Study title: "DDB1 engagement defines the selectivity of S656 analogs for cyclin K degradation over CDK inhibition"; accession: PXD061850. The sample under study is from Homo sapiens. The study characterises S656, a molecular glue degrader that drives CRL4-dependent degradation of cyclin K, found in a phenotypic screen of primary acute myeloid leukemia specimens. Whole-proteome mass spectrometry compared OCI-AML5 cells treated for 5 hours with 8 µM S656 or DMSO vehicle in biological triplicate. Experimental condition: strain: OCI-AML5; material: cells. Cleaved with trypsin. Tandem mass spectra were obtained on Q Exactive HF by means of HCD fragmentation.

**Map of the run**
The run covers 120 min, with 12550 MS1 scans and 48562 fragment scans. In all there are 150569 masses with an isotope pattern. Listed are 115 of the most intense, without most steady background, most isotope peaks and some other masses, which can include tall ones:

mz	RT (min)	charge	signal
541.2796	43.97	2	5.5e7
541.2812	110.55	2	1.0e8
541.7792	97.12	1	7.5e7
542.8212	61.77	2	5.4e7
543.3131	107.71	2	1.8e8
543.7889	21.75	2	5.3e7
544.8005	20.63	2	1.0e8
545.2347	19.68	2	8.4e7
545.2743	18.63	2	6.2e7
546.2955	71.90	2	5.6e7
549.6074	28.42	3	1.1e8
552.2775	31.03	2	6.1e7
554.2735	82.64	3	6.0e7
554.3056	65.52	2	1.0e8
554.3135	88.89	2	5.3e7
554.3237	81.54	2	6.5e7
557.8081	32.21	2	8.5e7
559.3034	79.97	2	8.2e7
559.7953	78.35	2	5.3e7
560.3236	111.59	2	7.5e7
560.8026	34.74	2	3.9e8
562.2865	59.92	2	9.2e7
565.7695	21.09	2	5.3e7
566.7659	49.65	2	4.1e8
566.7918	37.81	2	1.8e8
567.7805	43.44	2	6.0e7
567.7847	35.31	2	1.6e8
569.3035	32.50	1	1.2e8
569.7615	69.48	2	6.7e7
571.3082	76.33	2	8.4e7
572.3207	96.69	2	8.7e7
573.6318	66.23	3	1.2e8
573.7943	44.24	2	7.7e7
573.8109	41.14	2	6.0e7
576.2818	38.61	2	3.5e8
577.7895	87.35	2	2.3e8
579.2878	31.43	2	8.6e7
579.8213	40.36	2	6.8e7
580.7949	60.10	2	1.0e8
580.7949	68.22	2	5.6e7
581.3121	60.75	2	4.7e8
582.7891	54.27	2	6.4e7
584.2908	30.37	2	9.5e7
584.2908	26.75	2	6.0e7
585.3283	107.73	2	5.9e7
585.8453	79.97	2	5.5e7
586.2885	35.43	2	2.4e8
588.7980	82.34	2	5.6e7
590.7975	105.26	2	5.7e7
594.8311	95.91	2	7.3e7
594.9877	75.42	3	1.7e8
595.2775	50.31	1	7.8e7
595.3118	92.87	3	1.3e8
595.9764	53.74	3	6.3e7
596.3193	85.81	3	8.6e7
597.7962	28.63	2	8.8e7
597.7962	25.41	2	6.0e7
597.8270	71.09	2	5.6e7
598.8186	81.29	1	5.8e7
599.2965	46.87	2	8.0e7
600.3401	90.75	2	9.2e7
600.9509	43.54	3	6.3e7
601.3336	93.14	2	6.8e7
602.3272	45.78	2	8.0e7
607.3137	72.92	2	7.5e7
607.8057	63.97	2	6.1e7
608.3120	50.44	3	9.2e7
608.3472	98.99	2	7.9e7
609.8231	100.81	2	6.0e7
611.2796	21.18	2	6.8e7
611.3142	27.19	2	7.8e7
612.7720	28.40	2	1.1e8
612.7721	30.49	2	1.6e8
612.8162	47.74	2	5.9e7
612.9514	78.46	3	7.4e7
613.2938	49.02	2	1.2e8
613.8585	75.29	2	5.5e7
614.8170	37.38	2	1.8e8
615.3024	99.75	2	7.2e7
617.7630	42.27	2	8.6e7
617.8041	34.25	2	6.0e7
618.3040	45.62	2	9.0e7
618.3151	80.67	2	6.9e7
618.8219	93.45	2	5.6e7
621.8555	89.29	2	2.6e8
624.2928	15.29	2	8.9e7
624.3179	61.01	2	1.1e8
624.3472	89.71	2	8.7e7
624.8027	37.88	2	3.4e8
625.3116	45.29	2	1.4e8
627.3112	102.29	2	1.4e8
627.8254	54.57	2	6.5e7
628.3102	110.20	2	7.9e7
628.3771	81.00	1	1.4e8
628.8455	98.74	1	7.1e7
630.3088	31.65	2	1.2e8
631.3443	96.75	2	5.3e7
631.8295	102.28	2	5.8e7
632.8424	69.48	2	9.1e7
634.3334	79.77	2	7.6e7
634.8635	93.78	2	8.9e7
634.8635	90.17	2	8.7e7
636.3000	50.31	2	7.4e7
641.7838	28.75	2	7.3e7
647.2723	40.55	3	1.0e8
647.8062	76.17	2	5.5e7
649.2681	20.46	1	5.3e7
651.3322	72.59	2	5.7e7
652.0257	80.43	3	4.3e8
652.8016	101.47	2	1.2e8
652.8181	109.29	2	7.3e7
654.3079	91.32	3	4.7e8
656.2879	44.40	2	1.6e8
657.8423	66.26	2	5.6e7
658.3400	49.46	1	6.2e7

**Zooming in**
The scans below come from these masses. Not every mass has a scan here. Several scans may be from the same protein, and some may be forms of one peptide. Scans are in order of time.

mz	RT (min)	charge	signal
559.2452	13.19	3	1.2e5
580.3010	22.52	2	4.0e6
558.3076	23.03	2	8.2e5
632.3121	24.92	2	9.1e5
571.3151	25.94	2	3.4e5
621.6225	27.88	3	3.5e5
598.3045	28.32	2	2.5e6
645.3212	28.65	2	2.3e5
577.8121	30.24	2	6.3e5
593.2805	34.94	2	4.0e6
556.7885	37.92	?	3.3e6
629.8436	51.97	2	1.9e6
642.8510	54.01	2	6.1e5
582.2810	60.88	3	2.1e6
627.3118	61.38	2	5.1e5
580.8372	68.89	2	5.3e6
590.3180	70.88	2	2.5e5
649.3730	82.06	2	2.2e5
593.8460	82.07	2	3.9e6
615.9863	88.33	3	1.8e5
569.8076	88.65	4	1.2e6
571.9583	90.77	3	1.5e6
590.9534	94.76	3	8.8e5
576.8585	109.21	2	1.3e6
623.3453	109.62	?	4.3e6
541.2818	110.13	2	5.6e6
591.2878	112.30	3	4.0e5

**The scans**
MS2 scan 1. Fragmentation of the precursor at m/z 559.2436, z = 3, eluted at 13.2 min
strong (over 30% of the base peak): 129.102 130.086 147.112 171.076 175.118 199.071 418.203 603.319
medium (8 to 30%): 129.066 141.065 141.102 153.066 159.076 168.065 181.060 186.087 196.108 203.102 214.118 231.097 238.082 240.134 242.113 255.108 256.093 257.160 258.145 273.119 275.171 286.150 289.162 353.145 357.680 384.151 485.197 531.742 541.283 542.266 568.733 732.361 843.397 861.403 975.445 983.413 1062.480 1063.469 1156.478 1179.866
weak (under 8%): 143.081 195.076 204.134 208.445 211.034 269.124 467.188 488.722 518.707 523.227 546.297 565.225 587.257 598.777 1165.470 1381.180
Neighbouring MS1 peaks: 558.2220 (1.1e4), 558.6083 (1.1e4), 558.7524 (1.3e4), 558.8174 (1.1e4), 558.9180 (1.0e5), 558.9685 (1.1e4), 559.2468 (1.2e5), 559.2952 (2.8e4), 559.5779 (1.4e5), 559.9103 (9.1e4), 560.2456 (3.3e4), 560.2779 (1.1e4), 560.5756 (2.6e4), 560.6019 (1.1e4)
Assignments:
175.118  y1
289.162  y2
418.203  y3
546.297  y4
603.319  y5
732.361  y6
861.403  y7
975.445  y8
1062.480  y9
531.742  y9++
199.071  b2
256.093  b3
384.151  b4
485.197  b5
357.680  y6-H2O++
843.397  y7-H2O
523.227  y9-NH3++
587.257  y10-H2O++
181.060  b2-H2O
238.082  b3-H2O
467.188  b5-H2O
171.076  a2
186.087  internal GQ
203.102  internal TE-CO
231.097  internal TE
240.134  internal KE-H2O
258.145  internal KE
Peptide call: [Delta:H(2)C(2)]-DGGQTESNEEGKENR - fairly confident

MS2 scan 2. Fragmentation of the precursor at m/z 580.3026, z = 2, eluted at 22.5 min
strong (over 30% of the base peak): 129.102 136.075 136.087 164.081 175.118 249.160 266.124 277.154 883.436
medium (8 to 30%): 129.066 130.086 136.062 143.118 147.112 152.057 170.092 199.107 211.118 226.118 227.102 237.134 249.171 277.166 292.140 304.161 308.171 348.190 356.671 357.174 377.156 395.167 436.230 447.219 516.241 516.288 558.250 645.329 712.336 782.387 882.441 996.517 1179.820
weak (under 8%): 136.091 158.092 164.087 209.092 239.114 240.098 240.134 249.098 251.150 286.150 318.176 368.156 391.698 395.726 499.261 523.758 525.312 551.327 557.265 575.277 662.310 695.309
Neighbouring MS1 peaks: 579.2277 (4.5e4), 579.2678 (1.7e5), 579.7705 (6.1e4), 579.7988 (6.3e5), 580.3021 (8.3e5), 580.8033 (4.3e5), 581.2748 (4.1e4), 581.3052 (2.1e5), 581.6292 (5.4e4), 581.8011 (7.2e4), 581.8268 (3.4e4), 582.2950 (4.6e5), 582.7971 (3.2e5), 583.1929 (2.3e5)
Assignments:
175.118  y1
516.288  y4
645.329  y5
782.387  y6
391.698  y6++
883.436  y7
996.517  y8
164.081  b1
277.166  b2
158.092  y1-NH3
286.150  y2-NH3
499.261  y4-NH3
136.087  a1
249.171  a2
368.156  internal THE
Peptide call: [Delta:H(2)C(2)]-HLTHENVQR - fairly confident

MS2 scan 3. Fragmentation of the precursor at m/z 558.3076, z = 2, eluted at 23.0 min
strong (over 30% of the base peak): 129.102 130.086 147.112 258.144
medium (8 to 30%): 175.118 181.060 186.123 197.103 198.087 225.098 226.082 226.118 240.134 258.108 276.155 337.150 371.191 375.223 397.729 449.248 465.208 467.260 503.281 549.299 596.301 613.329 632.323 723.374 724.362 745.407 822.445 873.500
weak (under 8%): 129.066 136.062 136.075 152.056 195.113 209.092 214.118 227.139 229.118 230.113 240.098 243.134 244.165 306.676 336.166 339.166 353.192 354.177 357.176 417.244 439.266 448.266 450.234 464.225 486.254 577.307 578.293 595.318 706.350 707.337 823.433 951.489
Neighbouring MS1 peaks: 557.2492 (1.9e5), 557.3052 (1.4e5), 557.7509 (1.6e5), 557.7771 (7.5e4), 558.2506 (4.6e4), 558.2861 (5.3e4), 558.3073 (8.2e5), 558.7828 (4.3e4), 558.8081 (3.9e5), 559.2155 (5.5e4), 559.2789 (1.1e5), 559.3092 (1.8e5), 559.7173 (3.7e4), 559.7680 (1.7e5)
Assignments:
147.112  y1
276.155  y2
375.223  y3
503.281  y4
632.323  y5
745.407  y6
873.500  y7
613.329  b5
129.102  y1-H2O
130.086  y1-NH3
258.144  y2-H2O
486.254  y4-NH3
225.098  b2-H2O
226.082  b2-NH3
353.192  b3-H2O
354.177  b3-NH3
467.260  b4-NH3
595.318  b5-H2O
596.301  b5-NH3
723.374  b6-H2O
724.362  b6-NH3
822.445  b7-H2O
823.433  b7-NH3
951.489  b8-H2O
549.299  prec-H2O++
229.118  internal VE
230.113  internal EQ-CO
240.098  internal EQ-H2O
243.134  internal LE
258.108  internal EQ
339.166  internal EQV-H2O
357.176  internal EQV
371.191  internal LEQ
Peptide call: QNKLEQVEK - confident

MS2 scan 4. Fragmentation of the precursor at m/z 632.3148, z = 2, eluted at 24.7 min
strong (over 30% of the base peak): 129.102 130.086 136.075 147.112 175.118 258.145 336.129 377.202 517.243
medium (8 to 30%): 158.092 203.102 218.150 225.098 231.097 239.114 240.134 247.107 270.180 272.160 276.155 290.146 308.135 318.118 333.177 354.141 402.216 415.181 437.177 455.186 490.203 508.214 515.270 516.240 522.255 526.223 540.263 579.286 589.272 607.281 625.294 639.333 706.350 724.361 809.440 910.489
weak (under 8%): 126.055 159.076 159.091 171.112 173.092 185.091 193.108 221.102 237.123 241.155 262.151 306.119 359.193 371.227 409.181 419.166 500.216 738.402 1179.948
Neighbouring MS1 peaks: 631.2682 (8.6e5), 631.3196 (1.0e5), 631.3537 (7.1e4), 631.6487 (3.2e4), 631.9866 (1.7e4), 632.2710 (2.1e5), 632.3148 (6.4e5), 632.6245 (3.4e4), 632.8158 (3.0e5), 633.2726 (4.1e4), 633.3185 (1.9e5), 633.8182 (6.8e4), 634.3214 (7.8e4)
Assignments:
147.112  y1
276.155  y2
377.202  y3
540.263  y4
639.333  y5
738.402  y6
809.440  y7
910.489  y8
354.141  b3
455.186  b4
526.223  b5
625.294  b6
724.361  b7
129.102  y1-H2O
130.086  y1-NH3
258.145  y2-H2O
359.193  y3-H2O
522.255  y4-H2O
515.270  y9-H2O++
336.129  b3-H2O
437.177  b4-H2O
508.214  b5-H2O
607.281  b6-H2O
706.350  b7-H2O
171.112  internal AV
173.092  internal TA
203.102  internal TE-CO
221.102  internal HT-H2O
225.098  internal SH
231.097  internal TE
239.114  internal HT
270.180  internal AVV
272.160  internal TAV
371.227  internal TAVV
136.075  imm Y
Peptide call: ESHTAVVYTEK - confident

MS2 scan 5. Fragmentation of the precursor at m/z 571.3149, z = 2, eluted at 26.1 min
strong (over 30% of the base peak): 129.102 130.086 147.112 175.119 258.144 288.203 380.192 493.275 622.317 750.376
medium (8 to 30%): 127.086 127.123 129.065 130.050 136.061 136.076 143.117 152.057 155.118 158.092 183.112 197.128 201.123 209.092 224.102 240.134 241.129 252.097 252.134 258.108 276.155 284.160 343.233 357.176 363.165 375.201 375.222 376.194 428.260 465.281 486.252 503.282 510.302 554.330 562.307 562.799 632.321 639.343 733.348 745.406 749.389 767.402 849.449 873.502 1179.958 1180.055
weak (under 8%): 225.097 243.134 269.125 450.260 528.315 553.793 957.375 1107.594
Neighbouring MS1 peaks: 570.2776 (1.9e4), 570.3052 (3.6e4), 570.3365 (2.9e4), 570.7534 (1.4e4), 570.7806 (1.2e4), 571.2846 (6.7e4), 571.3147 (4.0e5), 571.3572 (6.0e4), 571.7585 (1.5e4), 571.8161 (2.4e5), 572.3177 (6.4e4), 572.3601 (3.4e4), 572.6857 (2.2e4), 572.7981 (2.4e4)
Assignments:
147.112  y1
276.155  y2
375.222  y3
503.282  y4
632.321  y5
745.406  y6
873.502  y7
269.125  b2
510.302  b4
639.343  b5
767.402  b6
129.102  y1-H2O
130.086  y1-NH3
258.144  y2-H2O
486.252  y4-NH3
252.097  b2-NH3
380.192  b3-NH3
493.275  b4-NH3
622.317  b5-NH3
749.389  b6-H2O
750.376  b6-NH3
375.201  b6-H2O++
849.449  b7-NH3
127.086  a1
241.129  a2
562.307  prec-H2O++
562.799  prec-NH3++
243.134  internal LE
258.108  internal EQ
357.176  internal EQV
Peptide call: [Delta:H(2)C(2)]-QNKLEQVEK - doubtful

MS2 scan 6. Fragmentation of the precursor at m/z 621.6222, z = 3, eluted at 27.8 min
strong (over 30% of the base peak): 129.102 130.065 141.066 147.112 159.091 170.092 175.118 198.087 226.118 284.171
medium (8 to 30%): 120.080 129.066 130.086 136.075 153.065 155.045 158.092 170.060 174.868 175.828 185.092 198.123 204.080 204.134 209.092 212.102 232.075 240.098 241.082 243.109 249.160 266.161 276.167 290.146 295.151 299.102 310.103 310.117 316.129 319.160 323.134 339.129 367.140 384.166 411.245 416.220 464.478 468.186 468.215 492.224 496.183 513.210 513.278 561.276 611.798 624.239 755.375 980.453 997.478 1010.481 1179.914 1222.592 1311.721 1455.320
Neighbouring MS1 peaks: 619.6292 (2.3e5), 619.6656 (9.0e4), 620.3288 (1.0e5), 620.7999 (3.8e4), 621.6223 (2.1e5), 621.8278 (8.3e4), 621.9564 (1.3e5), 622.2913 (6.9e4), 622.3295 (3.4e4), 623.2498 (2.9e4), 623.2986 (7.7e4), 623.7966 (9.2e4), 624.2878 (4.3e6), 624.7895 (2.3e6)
Assignments:
147.112  y1
284.171  y2
513.278  y4
755.375  y6
997.478  y8
1222.592  y10
611.798  y10++
198.087  b2
384.166  b3
513.210  b4
129.102  y1-H2O
130.086  y1-NH3
266.161  y2-H2O
980.453  y8-NH3
367.140  b3-NH3
496.183  b4-NH3
624.239  b5-NH3
170.092  a2
159.091  imm W
Peptide call: [Delta:H(2)C(2)]-GNWEQPQNQNQTQHK - leaning

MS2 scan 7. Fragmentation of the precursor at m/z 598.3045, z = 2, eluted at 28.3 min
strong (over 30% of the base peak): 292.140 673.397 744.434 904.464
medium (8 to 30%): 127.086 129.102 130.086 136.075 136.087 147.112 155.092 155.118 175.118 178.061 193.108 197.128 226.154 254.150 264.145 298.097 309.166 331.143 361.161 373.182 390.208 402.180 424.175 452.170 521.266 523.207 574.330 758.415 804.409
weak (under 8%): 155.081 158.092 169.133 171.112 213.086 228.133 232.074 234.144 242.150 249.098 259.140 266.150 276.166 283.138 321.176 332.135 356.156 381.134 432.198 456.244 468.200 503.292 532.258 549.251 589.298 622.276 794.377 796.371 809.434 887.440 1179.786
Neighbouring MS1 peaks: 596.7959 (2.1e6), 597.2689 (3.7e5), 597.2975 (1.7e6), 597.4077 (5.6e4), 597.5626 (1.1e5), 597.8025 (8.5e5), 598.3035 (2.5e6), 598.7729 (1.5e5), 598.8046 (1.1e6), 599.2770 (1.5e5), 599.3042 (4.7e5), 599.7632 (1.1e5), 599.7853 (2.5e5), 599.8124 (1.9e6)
Assignments:
175.118  y1
276.166  y2
390.208  y3
503.292  y4
574.330  y5
673.397  y6
744.434  y7
904.464  y8
521.266  y9++
155.081  b2
292.140  b3
452.170  b4
523.207  b5
622.276  b6
158.092  y1-NH3
259.140  y2-NH3
373.182  y3-NH3
887.440  y8-NH3
127.086  a2
264.145  a3
424.175  a4
589.298  prec-H2O++
171.112  internal AV
228.133  internal IN
232.074  internal C[Carbamidomethyl]A
242.150  internal AVA
298.097  internal HC[Carbamidomethyl]
331.143  internal C[Carbamidomethyl]AV
402.180  internal C[Carbamidomethyl]AVA
468.200  internal HC[Carbamidomethyl]AV
Peptide call: [Delta:H(2)C(2)]-AGHC[Carbamidomethyl]AVAINTR - fairly confident

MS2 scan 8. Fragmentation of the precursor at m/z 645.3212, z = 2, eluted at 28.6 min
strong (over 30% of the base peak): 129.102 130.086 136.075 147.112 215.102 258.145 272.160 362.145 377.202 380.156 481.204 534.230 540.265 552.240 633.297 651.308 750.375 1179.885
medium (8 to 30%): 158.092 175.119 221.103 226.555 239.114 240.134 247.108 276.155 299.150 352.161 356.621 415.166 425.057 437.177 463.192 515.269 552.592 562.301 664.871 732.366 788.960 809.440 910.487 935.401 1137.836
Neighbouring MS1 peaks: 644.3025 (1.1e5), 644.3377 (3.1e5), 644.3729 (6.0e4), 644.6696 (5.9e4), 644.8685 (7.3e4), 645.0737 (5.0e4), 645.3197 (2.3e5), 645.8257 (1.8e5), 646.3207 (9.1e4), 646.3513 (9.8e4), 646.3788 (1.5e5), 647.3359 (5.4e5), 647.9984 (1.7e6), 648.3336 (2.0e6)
Relative to scan 4, this peptide measures about 26.01 Da heavier. Recurring here: scan 4's y1, y2, y3, y4, y7 and y8. Shifted by that mass: scan 4's b3 to 380.156, b4 to 481.204, b5 to 552.240, b6 to 651.308, b7 to 750.375.
Assignments:
147.112  y1
276.155  y2
377.202  y3
540.265  y4
809.440  y7
910.487  y8
380.156  b3
481.204  b4
552.240  b5
651.308  b6
750.375  b7
129.102  y1-H2O
130.086  y1-NH3
258.145  y2-H2O
515.269  y9-H2O++
362.145  b3-H2O
463.192  b4-H2O
534.230  b5-H2O
633.297  b6-H2O
732.366  b7-H2O
215.102  a2
352.161  a3
221.103  internal HT-H2O
239.114  internal HT
272.160  internal TAV
136.075  imm Y
Peptide call: [Delta:H(2)C(2)]-ESHTAVVYTEK - fairly confident

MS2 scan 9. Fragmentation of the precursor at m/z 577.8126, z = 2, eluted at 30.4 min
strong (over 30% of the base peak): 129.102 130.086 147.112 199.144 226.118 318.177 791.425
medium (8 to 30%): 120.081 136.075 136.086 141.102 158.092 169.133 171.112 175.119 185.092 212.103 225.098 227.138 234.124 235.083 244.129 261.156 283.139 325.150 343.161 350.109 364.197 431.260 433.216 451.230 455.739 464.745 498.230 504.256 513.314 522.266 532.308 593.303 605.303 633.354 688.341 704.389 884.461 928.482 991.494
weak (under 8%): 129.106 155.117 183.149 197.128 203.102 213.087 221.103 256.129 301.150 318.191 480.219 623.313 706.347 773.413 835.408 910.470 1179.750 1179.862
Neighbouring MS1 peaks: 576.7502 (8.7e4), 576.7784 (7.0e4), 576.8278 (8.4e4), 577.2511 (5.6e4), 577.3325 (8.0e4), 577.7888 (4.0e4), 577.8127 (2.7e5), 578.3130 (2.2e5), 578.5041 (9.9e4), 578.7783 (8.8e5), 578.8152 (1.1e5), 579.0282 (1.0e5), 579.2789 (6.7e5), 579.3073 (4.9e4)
Assignments:
147.112  y1
261.156  y2
318.177  y3
431.260  y4
532.308  y5
633.354  y6
704.389  y7
791.425  y8
928.482  y9
464.745  y9++
227.138  b2
364.197  b3
451.230  b4
522.266  b5
623.313  b6
129.102  y1-H2O
130.086  y1-NH3
244.129  y2-NH3
301.150  y3-NH3
773.413  y8-H2O
910.470  y9-H2O
455.739  y9-H2O++
433.216  b4-H2O
504.256  b5-H2O
605.303  b6-H2O
706.347  b7-H2O
199.144  a2
171.112  internal IG
185.092  internal TT-H2O
203.102  internal TT
225.098  internal HS
Peptide call: [Delta:H(2)C(2)]-SLHSATTIGNK - fairly confident

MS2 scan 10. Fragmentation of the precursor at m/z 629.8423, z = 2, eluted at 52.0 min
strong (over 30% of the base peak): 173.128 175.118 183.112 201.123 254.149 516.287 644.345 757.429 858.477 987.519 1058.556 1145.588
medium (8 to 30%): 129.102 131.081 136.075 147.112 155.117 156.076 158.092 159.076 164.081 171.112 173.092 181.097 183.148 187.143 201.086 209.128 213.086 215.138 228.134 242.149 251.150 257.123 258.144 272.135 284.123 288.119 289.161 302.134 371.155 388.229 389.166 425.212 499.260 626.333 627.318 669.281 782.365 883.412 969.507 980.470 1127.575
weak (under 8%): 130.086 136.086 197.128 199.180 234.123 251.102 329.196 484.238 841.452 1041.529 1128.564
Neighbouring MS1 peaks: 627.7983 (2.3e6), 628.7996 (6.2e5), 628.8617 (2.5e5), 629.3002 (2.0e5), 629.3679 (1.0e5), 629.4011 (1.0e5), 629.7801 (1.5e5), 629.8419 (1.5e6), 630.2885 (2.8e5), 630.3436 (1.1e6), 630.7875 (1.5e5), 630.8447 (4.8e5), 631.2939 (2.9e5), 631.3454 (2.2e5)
Assignments:
175.118  y1
289.161  y2
388.229  y3
516.287  y4
644.345  y5
757.429  y6
858.477  y7
987.519  y8
1058.556  y9
1145.588  y10
201.123  b2
158.092  y1-NH3
272.135  y2-NH3
499.260  y4-NH3
627.318  y5-NH3
841.452  y7-NH3
969.507  y8-H2O
1041.529  y9-NH3
1127.575  y10-H2O
1128.564  y10-NH3
183.112  b2-H2O
254.149  b3-H2O
484.238  b5-H2O
173.128  a2
131.081  internal SA-CO
159.076  internal SA
173.092  internal AE-CO
187.143  internal TL-CO
197.128  internal TL-H2O
201.086  internal AE
215.138  internal TL
228.134  internal QV
242.149  internal LQ
257.123  internal QQ
284.123  internal AET-H2O
288.119  internal SAE
302.134  internal AET
389.166  internal SAET
Peptide call: LSAETLQQVNR - confident

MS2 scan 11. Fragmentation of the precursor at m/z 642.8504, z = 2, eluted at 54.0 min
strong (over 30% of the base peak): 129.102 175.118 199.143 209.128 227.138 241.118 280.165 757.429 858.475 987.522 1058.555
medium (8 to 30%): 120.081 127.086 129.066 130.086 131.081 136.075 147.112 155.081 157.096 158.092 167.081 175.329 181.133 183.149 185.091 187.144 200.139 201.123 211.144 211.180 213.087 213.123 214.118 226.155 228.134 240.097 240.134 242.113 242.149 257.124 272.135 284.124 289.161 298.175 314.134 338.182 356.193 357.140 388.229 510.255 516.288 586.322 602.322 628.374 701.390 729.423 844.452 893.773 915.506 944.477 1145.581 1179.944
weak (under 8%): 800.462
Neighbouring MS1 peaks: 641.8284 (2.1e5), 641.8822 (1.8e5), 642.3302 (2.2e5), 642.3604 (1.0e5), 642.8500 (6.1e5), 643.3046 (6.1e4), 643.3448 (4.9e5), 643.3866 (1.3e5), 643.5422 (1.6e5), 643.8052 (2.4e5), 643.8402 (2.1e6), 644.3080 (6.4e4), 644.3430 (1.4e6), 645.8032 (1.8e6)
Against scan 10, the neutral mass is about 26.02 Da heavier. Recurring here: that scan's y2, y3, y4, y6, y7, y8, y9 and y10. Shifted by that mass: scan 10's b2 to 227.138.
Assignments:
175.118  y1
289.161  y2
388.229  y3
516.288  y4
757.429  y6
858.475  y7
987.522  y8
1058.555  y9
1145.581  y10
227.138  b2
298.175  b3
158.092  y1-NH3
272.135  y2-NH3
209.128  b2-H2O
280.165  b3-H2O
510.255  b5-H2O
199.143  a2
200.139  internal QV-CO
214.118  internal VN
228.134  internal QV
242.149  internal LQ
257.124  internal QQ
356.193  internal QQV
Peptide call: [Delta:H(2)C(2)]-LSAETLQQVNR - fairly confident

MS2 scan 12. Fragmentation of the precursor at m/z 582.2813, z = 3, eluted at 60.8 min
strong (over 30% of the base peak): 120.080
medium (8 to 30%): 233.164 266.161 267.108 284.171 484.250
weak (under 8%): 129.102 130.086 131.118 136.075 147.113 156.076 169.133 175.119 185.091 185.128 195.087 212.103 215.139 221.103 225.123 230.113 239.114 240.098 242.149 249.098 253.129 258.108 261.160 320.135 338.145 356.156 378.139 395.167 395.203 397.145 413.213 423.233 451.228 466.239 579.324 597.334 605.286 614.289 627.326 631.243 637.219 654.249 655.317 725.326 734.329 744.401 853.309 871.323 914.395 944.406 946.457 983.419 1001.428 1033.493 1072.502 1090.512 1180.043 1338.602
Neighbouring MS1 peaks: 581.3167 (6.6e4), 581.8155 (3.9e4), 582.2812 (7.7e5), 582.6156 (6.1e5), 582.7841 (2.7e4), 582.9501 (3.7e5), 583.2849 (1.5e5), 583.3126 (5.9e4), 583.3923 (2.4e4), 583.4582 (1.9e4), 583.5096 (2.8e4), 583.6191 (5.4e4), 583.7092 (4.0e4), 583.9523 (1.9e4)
Assignments:
147.113  y1
284.171  y2
413.213  y3
484.250  y4
597.334  y5
744.401  y6
946.457  y8
1033.493  y9
1090.512  y10
614.289  y11++
261.160  b2
655.317  b5
914.395  b8
1001.428  b9
129.102  y1-H2O
130.086  y1-NH3
266.161  y2-H2O
395.203  y3-H2O
466.239  y4-H2O
579.324  y5-H2O
1072.502  y10-H2O
605.286  y11-H2O++
1338.602  y12-H2O
734.329  y13-NH3++
983.419  b9-H2O
233.164  a2
627.326  a5
185.128  internal LA
195.087  internal HG
230.113  internal QE-CO
239.114  internal EH-CO
240.098  internal QE-H2O
242.149  internal LQ
249.098  internal EH-H2O
258.108  internal QE
267.108  internal EH
320.135  internal AEH-H2O
338.145  internal AEH
395.167  internal QEH
397.145  internal HGSD
451.228  internal LAEH
120.080  imm F
Peptide call: FLQEHGSDSFLAEHK - confident

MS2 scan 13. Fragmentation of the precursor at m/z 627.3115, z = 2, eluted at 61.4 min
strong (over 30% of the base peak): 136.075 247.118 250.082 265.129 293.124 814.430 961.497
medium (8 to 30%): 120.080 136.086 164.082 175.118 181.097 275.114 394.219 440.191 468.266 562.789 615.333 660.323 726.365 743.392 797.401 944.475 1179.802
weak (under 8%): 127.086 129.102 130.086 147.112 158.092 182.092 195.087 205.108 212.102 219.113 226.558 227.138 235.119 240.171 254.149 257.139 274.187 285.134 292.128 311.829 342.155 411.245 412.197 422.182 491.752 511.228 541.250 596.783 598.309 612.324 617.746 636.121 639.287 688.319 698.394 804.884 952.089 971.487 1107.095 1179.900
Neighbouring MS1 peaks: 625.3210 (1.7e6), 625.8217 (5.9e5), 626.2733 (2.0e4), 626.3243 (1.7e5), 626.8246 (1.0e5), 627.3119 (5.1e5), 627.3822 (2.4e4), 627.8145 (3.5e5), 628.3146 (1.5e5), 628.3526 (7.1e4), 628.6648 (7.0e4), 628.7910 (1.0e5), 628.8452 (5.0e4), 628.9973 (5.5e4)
Assignments:
175.118  y1
274.187  y2
411.245  y3
468.266  y4
615.333  y5
743.392  y6
814.430  y7
961.497  y8
293.124  b2
440.191  b3
511.228  b4
639.287  b5
158.092  y1-NH3
394.219  y3-NH3
598.309  y5-NH3
726.365  y6-NH3
797.401  y7-NH3
944.475  y8-NH3
275.114  b2-H2O
422.182  b3-H2O
265.129  a2
412.197  a3
195.087  internal GH
219.113  internal FA
257.139  internal HF-CO
285.134  internal HF
342.155  internal FGH
120.080  imm F
Peptide call: [Delta:H(2)C(2)]-EHFAQFGHVR - leaning

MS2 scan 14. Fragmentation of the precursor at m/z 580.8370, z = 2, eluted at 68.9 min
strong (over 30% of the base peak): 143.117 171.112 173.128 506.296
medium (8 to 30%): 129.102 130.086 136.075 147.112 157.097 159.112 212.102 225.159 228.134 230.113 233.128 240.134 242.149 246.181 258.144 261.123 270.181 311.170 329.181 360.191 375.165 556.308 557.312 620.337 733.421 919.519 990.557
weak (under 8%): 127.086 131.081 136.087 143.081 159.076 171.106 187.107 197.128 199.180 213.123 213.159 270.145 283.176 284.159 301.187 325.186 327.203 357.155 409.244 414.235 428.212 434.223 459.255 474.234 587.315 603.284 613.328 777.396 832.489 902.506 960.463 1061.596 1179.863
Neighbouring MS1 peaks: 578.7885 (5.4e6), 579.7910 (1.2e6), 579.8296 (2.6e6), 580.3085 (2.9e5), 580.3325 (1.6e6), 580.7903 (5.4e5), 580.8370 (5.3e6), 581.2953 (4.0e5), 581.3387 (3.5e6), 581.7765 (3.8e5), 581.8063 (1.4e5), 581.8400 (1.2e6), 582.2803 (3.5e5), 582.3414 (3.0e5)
Assignments:
147.112  y1
246.181  y2
409.244  y3
506.296  y4
620.337  y5
733.421  y6
832.489  y7
919.519  y8
990.557  y9
1061.596  y10
171.112  b2
242.149  b3
329.181  b4
129.102  y1-H2O
130.086  y1-NH3
311.170  b4-H2O
143.117  a2
301.187  a4
131.081  internal AS-CO
143.081  internal AA
159.076  internal AS
159.112  internal SV-CO
187.107  internal SV
212.102  internal NP
213.159  internal VL
228.134  internal LN
230.113  internal AAS
233.128  internal PY-CO
240.134  internal ASV-H2O
258.144  internal ASV
261.123  internal PY
325.186  internal LNP
327.203  internal VLN
360.191  internal PYV
375.165  internal NPY
414.235  internal SVLN
474.234  internal NPYV
136.075  imm Y
Peptide call: VAASVLNPYVK - confident

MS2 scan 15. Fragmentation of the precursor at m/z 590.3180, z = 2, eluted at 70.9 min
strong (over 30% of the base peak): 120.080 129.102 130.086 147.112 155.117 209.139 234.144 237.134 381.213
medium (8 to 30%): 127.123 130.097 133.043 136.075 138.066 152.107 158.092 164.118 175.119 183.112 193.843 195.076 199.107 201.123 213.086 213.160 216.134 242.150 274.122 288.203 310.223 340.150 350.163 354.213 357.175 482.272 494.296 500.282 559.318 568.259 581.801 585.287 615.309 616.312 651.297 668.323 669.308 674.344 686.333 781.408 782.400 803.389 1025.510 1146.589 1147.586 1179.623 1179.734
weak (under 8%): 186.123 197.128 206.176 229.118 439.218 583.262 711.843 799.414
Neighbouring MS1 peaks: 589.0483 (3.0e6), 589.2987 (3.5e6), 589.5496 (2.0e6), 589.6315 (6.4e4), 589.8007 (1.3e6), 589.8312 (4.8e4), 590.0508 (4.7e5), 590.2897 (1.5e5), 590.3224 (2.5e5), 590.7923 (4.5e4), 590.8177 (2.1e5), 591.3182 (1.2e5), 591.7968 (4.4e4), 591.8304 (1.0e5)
Assignments:
147.112  y1
234.144  y2
381.213  y3
494.296  y4
1025.510  y9
155.117  b1
242.150  b2
357.175  b3
585.287  b5
686.333  b6
799.414  b7
129.102  y1-H2O
130.086  y1-NH3
216.134  y2-H2O
340.150  b3-NH3
439.218  b4-NH3
568.259  b5-NH3
668.323  b6-H2O
669.308  b6-NH3
781.408  b7-H2O
127.123  a1
581.801  prec-NH3++
1179.623  prec
201.123  internal VE-CO
229.118  internal VE
120.080  imm F
Peptide call: [Delta:H(2)C(2)]-KSDVETIFSK - fairly confident

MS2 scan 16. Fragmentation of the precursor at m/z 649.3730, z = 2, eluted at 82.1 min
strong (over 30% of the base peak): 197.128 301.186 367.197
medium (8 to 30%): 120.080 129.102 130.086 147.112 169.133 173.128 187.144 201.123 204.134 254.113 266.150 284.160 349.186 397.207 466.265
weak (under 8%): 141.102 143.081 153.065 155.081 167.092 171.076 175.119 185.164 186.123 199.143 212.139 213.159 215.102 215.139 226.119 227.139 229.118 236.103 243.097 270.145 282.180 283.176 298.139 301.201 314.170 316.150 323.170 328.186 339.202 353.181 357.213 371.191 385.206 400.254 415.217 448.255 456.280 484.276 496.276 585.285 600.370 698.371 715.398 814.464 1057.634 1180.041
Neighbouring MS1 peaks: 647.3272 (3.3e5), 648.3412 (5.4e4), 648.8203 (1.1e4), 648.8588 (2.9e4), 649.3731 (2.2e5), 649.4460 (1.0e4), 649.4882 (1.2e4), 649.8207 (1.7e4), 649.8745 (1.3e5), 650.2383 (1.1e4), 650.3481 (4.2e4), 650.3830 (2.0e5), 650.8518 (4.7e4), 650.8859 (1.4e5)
Assignments:
147.112  y1
204.134  y2
301.186  y3
400.254  y4
600.370  y6
715.398  y7
814.464  y8
197.128  b2
284.160  b3
385.206  b4
484.276  b5
698.371  b7
129.102  y1-H2O
130.086  y1-NH3
186.123  y2-H2O
283.176  y3-H2O
266.150  b3-H2O
367.197  b4-H2O
466.265  b5-H2O
169.133  a2
357.213  a4
456.280  a5
155.081  internal PG
173.128  internal TV-CO
199.143  internal VV
201.123  internal TV
215.102  internal VD
229.118  internal DL
298.139  internal DLS-H2O
314.170  internal VVD
316.150  internal DLS
328.186  internal VDL
415.217  internal TVVD
Peptide call: [Delta:H(2)C(2)]-LGSTVVDLSVPGK - fairly confident

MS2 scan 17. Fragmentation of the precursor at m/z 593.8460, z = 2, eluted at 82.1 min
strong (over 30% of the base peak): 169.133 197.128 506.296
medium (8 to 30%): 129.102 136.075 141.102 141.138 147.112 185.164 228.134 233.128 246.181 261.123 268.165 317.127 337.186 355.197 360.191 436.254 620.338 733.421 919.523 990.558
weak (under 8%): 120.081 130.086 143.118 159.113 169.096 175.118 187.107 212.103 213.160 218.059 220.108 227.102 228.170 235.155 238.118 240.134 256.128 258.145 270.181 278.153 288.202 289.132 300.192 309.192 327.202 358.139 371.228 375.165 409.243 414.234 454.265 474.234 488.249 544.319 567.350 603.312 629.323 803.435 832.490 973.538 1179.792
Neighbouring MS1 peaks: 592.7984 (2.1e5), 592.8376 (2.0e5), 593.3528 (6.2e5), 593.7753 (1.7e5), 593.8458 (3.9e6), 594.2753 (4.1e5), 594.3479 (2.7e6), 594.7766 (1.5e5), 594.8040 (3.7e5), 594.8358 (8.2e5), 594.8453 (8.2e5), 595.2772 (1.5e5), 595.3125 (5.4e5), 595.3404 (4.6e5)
Against scan 14, this peptide measures about 26.02 Da heavier. Shared peaks include scan 14's y2, y3, y4, y5, y6, y7, y8 and y9. Shifted by that mass: scan 14's b2 to 197.128, b3 to 268.165, b4 to 355.197.
Assignments:
147.112  y1
246.181  y2
409.243  y3
506.296  y4
620.338  y5
733.421  y6
832.490  y7
919.523  y8
990.558  y9
197.128  b2
268.165  b3
355.197  b4
454.265  b5
567.350  b6
129.102  y1-H2O
130.086  y1-NH3
228.170  y2-H2O
603.312  y5-NH3
973.538  y9-NH3
337.186  b4-H2O
436.254  b5-H2O
169.133  a2
327.202  a4
159.113  internal SV-CO
169.096  internal SV-H2O
185.164  internal VL-CO
187.107  internal SV
212.103  internal NP
213.160  internal VL
228.134  internal LN
233.128  internal PY-CO
240.134  internal ASV-H2O
258.145  internal ASV
261.123  internal PY
300.192  internal SVL
360.191  internal PYV
371.228  internal ASVL
375.165  internal NPY
414.234  internal SVLN
474.234  internal NPYV
488.249  internal LNPY
136.075  imm Y
Peptide call: [Delta:H(2)C(2)]-VAASVLNPYVK - fairly confident

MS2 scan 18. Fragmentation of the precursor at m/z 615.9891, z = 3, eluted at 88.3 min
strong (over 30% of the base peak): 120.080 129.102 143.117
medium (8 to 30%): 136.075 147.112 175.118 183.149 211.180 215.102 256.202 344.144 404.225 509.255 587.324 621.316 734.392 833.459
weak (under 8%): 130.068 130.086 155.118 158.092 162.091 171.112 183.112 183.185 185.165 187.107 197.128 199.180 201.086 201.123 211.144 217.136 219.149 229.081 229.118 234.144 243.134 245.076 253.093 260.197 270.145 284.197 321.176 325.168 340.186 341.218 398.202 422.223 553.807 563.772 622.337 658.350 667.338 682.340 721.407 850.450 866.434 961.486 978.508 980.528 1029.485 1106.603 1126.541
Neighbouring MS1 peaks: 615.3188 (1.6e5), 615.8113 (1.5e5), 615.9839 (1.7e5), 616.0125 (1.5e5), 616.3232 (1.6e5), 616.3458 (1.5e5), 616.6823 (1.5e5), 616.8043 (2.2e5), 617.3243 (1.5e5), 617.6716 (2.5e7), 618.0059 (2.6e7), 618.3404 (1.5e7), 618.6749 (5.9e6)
Assignments:
175.118  y1
587.324  y5
734.392  y6
833.459  y7
980.528  y8
155.118  b1
270.145  b2
667.338  b6
398.202  b7++
866.434  b8
158.092  y1-NH3
325.168  b6-H2O++
621.316  b11-H2O++
120.080  imm F
Peptide call: [Delta:H(2)C(2)]-KDPATQQAFVFGQNLR - tentative

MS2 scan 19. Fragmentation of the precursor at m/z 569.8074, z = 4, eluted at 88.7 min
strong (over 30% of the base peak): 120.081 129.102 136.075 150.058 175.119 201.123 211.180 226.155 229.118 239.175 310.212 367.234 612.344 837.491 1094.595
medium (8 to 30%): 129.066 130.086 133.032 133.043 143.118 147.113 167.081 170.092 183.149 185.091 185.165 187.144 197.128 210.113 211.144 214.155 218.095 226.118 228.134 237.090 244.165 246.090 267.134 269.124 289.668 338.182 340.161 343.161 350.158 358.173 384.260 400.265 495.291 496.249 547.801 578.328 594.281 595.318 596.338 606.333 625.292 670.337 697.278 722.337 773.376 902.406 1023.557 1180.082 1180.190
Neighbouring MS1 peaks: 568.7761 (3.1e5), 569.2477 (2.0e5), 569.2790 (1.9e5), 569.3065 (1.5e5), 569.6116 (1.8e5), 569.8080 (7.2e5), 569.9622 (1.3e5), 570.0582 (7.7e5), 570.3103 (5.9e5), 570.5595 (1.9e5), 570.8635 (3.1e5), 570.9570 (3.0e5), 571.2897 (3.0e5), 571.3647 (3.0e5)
Assignments:
147.113  y1
244.165  y2
400.265  y3
612.344  y5
837.491  y7
1023.557  y9
1094.595  y10
547.801  y10++
670.337  y12++
239.175  b2
310.212  b3
367.234  b4
495.291  b5
596.338  b6
129.102  y1-H2O
130.086  y1-NH3
226.155  y2-H2O
595.318  y5-NH3
578.328  b6-H2O
211.180  a2
343.161  internal DIN
358.173  internal AGQT
Peptide call: [Delta:H(2)C(2)]-VLAGQTLDINMAGEPKPDRPK - fairly confident

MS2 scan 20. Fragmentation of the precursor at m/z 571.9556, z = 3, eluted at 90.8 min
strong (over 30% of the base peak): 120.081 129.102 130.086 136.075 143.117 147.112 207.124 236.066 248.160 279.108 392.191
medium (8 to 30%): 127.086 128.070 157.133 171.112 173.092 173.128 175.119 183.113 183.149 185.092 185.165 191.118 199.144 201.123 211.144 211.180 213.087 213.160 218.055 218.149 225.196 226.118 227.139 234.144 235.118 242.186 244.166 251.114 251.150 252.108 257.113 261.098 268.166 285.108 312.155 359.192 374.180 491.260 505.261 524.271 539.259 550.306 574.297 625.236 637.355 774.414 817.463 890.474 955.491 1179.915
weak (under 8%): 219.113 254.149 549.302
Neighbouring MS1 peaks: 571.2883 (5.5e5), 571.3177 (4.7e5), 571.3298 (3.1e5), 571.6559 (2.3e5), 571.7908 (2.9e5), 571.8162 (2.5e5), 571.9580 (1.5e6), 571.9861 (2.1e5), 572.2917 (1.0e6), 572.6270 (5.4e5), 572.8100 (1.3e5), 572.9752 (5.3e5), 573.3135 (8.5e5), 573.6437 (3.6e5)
Assignments:
147.112  y1
248.160  y2
524.271  y4
637.355  y5
774.414  y6
279.108  b2
392.191  b3
491.260  b4
539.259  b9++
129.102  y1-H2O
130.086  y1-NH3
359.192  y3-H2O
261.098  b2-H2O
374.180  b3-H2O
574.297  b5-H2O
251.114  a2
120.081  imm F
136.075  imm Y
Peptide call: [Delta:H(2)C(2)]-DHLVTAYNHLFETK - fairly confident

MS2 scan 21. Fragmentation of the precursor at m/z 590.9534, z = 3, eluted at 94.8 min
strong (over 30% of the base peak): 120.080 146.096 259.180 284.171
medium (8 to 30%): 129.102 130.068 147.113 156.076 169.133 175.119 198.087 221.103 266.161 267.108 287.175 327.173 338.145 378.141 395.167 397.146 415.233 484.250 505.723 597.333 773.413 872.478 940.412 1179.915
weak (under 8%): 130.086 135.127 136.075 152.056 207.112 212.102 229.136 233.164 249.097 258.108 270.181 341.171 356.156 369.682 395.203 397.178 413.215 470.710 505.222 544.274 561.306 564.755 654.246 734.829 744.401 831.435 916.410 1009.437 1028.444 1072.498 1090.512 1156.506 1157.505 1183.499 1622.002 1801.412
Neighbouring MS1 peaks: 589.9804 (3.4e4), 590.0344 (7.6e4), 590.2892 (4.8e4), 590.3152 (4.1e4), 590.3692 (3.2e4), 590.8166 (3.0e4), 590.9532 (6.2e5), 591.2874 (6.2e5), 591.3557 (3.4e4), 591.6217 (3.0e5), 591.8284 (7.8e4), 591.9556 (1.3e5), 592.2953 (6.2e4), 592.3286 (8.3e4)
Compared with scan 12, the neutral mass is about 26.02 Da heavier. Shared peaks include that scan's y1, y2, y3, y4, y5, y6 and y10. Moved by the same mass: scan 12's b2 to 287.175, b8 to 940.412.
Assignments:
147.113  y1
284.171  y2
413.215  y3
207.112  y3++
484.250  y4
597.333  y5
744.401  y6
831.435  y7
1090.512  y10
287.175  b2
415.233  b3
544.274  b4
341.171  b5++
369.682  b6++
940.412  b8
470.710  b8++
129.102  y1-H2O
130.086  y1-NH3
266.161  y2-H2O
395.203  y3-H2O
1072.498  y10-H2O
1009.437  b9-H2O
505.222  b9-H2O++
1156.506  b10-H2O
146.096  a1
259.180  a2
249.097  internal EH-H2O
258.108  internal QE
267.108  internal EH
338.145  internal AEH
395.167  internal QEH
397.146  internal HGSD
120.080  imm F
1157.505  b10-H2O isotope
Peptide call: [Delta:H(2)C(2)]-FLQEHGSDSFLAEHK - fairly confident

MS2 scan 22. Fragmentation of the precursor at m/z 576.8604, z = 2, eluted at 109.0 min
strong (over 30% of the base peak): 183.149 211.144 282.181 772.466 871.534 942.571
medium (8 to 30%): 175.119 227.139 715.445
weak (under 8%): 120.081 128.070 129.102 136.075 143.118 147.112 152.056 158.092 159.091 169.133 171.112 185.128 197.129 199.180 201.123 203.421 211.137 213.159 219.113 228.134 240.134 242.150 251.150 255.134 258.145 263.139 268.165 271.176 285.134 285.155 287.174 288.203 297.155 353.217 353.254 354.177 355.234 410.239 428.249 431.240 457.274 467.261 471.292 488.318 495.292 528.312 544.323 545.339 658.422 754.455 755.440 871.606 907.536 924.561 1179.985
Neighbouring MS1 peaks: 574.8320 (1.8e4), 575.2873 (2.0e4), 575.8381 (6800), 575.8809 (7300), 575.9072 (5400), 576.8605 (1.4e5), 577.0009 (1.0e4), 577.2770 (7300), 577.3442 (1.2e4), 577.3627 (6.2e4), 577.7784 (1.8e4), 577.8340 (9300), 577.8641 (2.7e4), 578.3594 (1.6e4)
Assignments:
175.119  y1
288.203  y2
488.318  y4
545.339  y5
658.422  y6
715.445  y7
772.466  y8
871.534  y9
942.571  y10
211.144  b2
282.181  b3
495.292  b6
158.092  y1-NH3
271.176  y2-NH3
471.292  y4-NH3
528.312  y5-NH3
754.455  y8-H2O
755.440  y8-NH3
924.561  y10-H2O
183.149  a2
143.118  internal AV-CO
171.112  internal AV
185.128  internal LA
201.123  internal SI
228.134  internal AVG
240.134  internal LGS-H2O
258.145  internal LGS
285.155  internal AVGG
Peptide call: [Delta:H(2)C(2)]-ALAVGGLGSIIR - fairly confident

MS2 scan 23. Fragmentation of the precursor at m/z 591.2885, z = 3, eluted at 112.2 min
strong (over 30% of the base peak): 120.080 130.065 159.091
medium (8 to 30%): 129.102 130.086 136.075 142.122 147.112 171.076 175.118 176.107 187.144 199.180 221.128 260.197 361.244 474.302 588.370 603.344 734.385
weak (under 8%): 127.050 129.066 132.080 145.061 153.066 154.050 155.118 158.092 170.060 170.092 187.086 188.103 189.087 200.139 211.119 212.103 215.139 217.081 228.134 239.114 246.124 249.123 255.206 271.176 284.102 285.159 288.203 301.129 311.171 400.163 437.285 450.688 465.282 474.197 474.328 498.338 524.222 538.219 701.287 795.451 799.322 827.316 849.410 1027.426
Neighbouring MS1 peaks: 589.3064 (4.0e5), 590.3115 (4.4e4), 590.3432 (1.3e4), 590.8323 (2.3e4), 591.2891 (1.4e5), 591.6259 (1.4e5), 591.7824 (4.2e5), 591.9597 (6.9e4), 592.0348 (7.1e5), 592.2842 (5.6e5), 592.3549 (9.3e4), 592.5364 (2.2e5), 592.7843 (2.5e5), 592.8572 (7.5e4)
Assignments:
175.118  y1
288.203  y2
474.302  y4
603.344  y5
734.385  y6
849.410  y7
158.092  y1-NH3
271.176  y2-NH3
285.159  b2-NH3
120.080  imm F
136.075  imm Y
Peptide call: [Delta:H(2)C(2)]-FKLEESYDMESVLR - doubtful

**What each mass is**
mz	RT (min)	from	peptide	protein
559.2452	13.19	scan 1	[Delta:H(2)C(2)]-DGGQTESNEEGKENR	UBAP2L
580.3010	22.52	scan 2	[Delta:H(2)C(2)]-HLTHENVQR	SF3A3
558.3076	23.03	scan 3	QNKLEQVEK	ATP5PO
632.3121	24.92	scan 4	ESHTAVVYTEK	HCFC1
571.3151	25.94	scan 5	[Delta:H(2)C(2)]-QNKLEQVEK (only a guess)	ATP5PO, if the peptide is right
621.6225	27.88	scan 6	[Delta:H(2)C(2)]-GNWEQPQNQNQTQHK (uncertain)	UBAP2L, if the peptide is right
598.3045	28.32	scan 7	[Delta:H(2)C(2)]-AGHC[Carbamidomethyl]AVAINTR	HCFC1
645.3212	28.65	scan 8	[Delta:H(2)C(2)]-ESHTAVVYTEK	HCFC1
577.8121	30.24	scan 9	[Delta:H(2)C(2)]-SLHSATTIGNK	HCFC1
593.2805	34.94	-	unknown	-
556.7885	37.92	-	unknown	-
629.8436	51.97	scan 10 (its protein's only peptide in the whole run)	LSAETLQQVNR	PUS1 (rests on one peptide)
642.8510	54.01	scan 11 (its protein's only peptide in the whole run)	[Delta:H(2)C(2)]-LSAETLQQVNR	PUS1 (rests on one peptide)
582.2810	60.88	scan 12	FLQEHGSDSFLAEHK	FKBP3
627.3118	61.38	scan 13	[Delta:H(2)C(2)]-EHFAQFGHVR (uncertain)	SLIRP, if the peptide is right
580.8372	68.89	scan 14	VAASVLNPYVK	ATP5PO
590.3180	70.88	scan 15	[Delta:H(2)C(2)]-KSDVETIFSK	RALY
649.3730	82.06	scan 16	[Delta:H(2)C(2)]-LGSTVVDLSVPGK	YRDC
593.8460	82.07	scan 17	[Delta:H(2)C(2)]-VAASVLNPYVK	ATP5PO
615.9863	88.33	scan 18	[Delta:H(2)C(2)]-KDPATQQAFVFGQNLR (uncertain)	RANBP3, if the peptide is right
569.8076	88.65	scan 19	[Delta:H(2)C(2)]-VLAGQTLDINMAGEPKPDRPK	RALY
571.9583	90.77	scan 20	[Delta:H(2)C(2)]-DHLVTAYNHLFETK	FKBP3
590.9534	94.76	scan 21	[Delta:H(2)C(2)]-FLQEHGSDSFLAEHK	FKBP3
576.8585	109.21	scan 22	[Delta:H(2)C(2)]-ALAVGGLGSIIR	ARPC5L
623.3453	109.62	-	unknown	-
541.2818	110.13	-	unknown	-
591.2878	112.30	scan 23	[Delta:H(2)C(2)]-FKLEESYDMESVLR (only a guess)	SERPINB6, if the peptide is right

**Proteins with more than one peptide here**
- Scans 3, 14 and 17: 2 peptides of ATP synthase peripheral stalk subunit OSCP, mitochondrial (ATP5PO, P48047). These scans cover residues 52-60 and 74-84 of its 213 residues. Scan 5 may belong here too.
- Scans 4, 7, 8 and 9: 3 peptides of Host cell factor 1 (HCFC1, P51610). These scans cover residues 201-211, 256-266 and 323-333 of its 2035 residues.
- Scans 12, 20 and 21: 2 peptides of Peptidyl-prolyl cis-trans isomerase FKBP3 (FKBP3, Q00688). These scans cover residues 28-42 and 57-70 of its 224 residues.
- Scans 15 and 19: 2 peptides of RNA-binding protein Raly (RALY, Q9UKM9). These scans cover residues 35-44 and 79-99 of its 306 residues.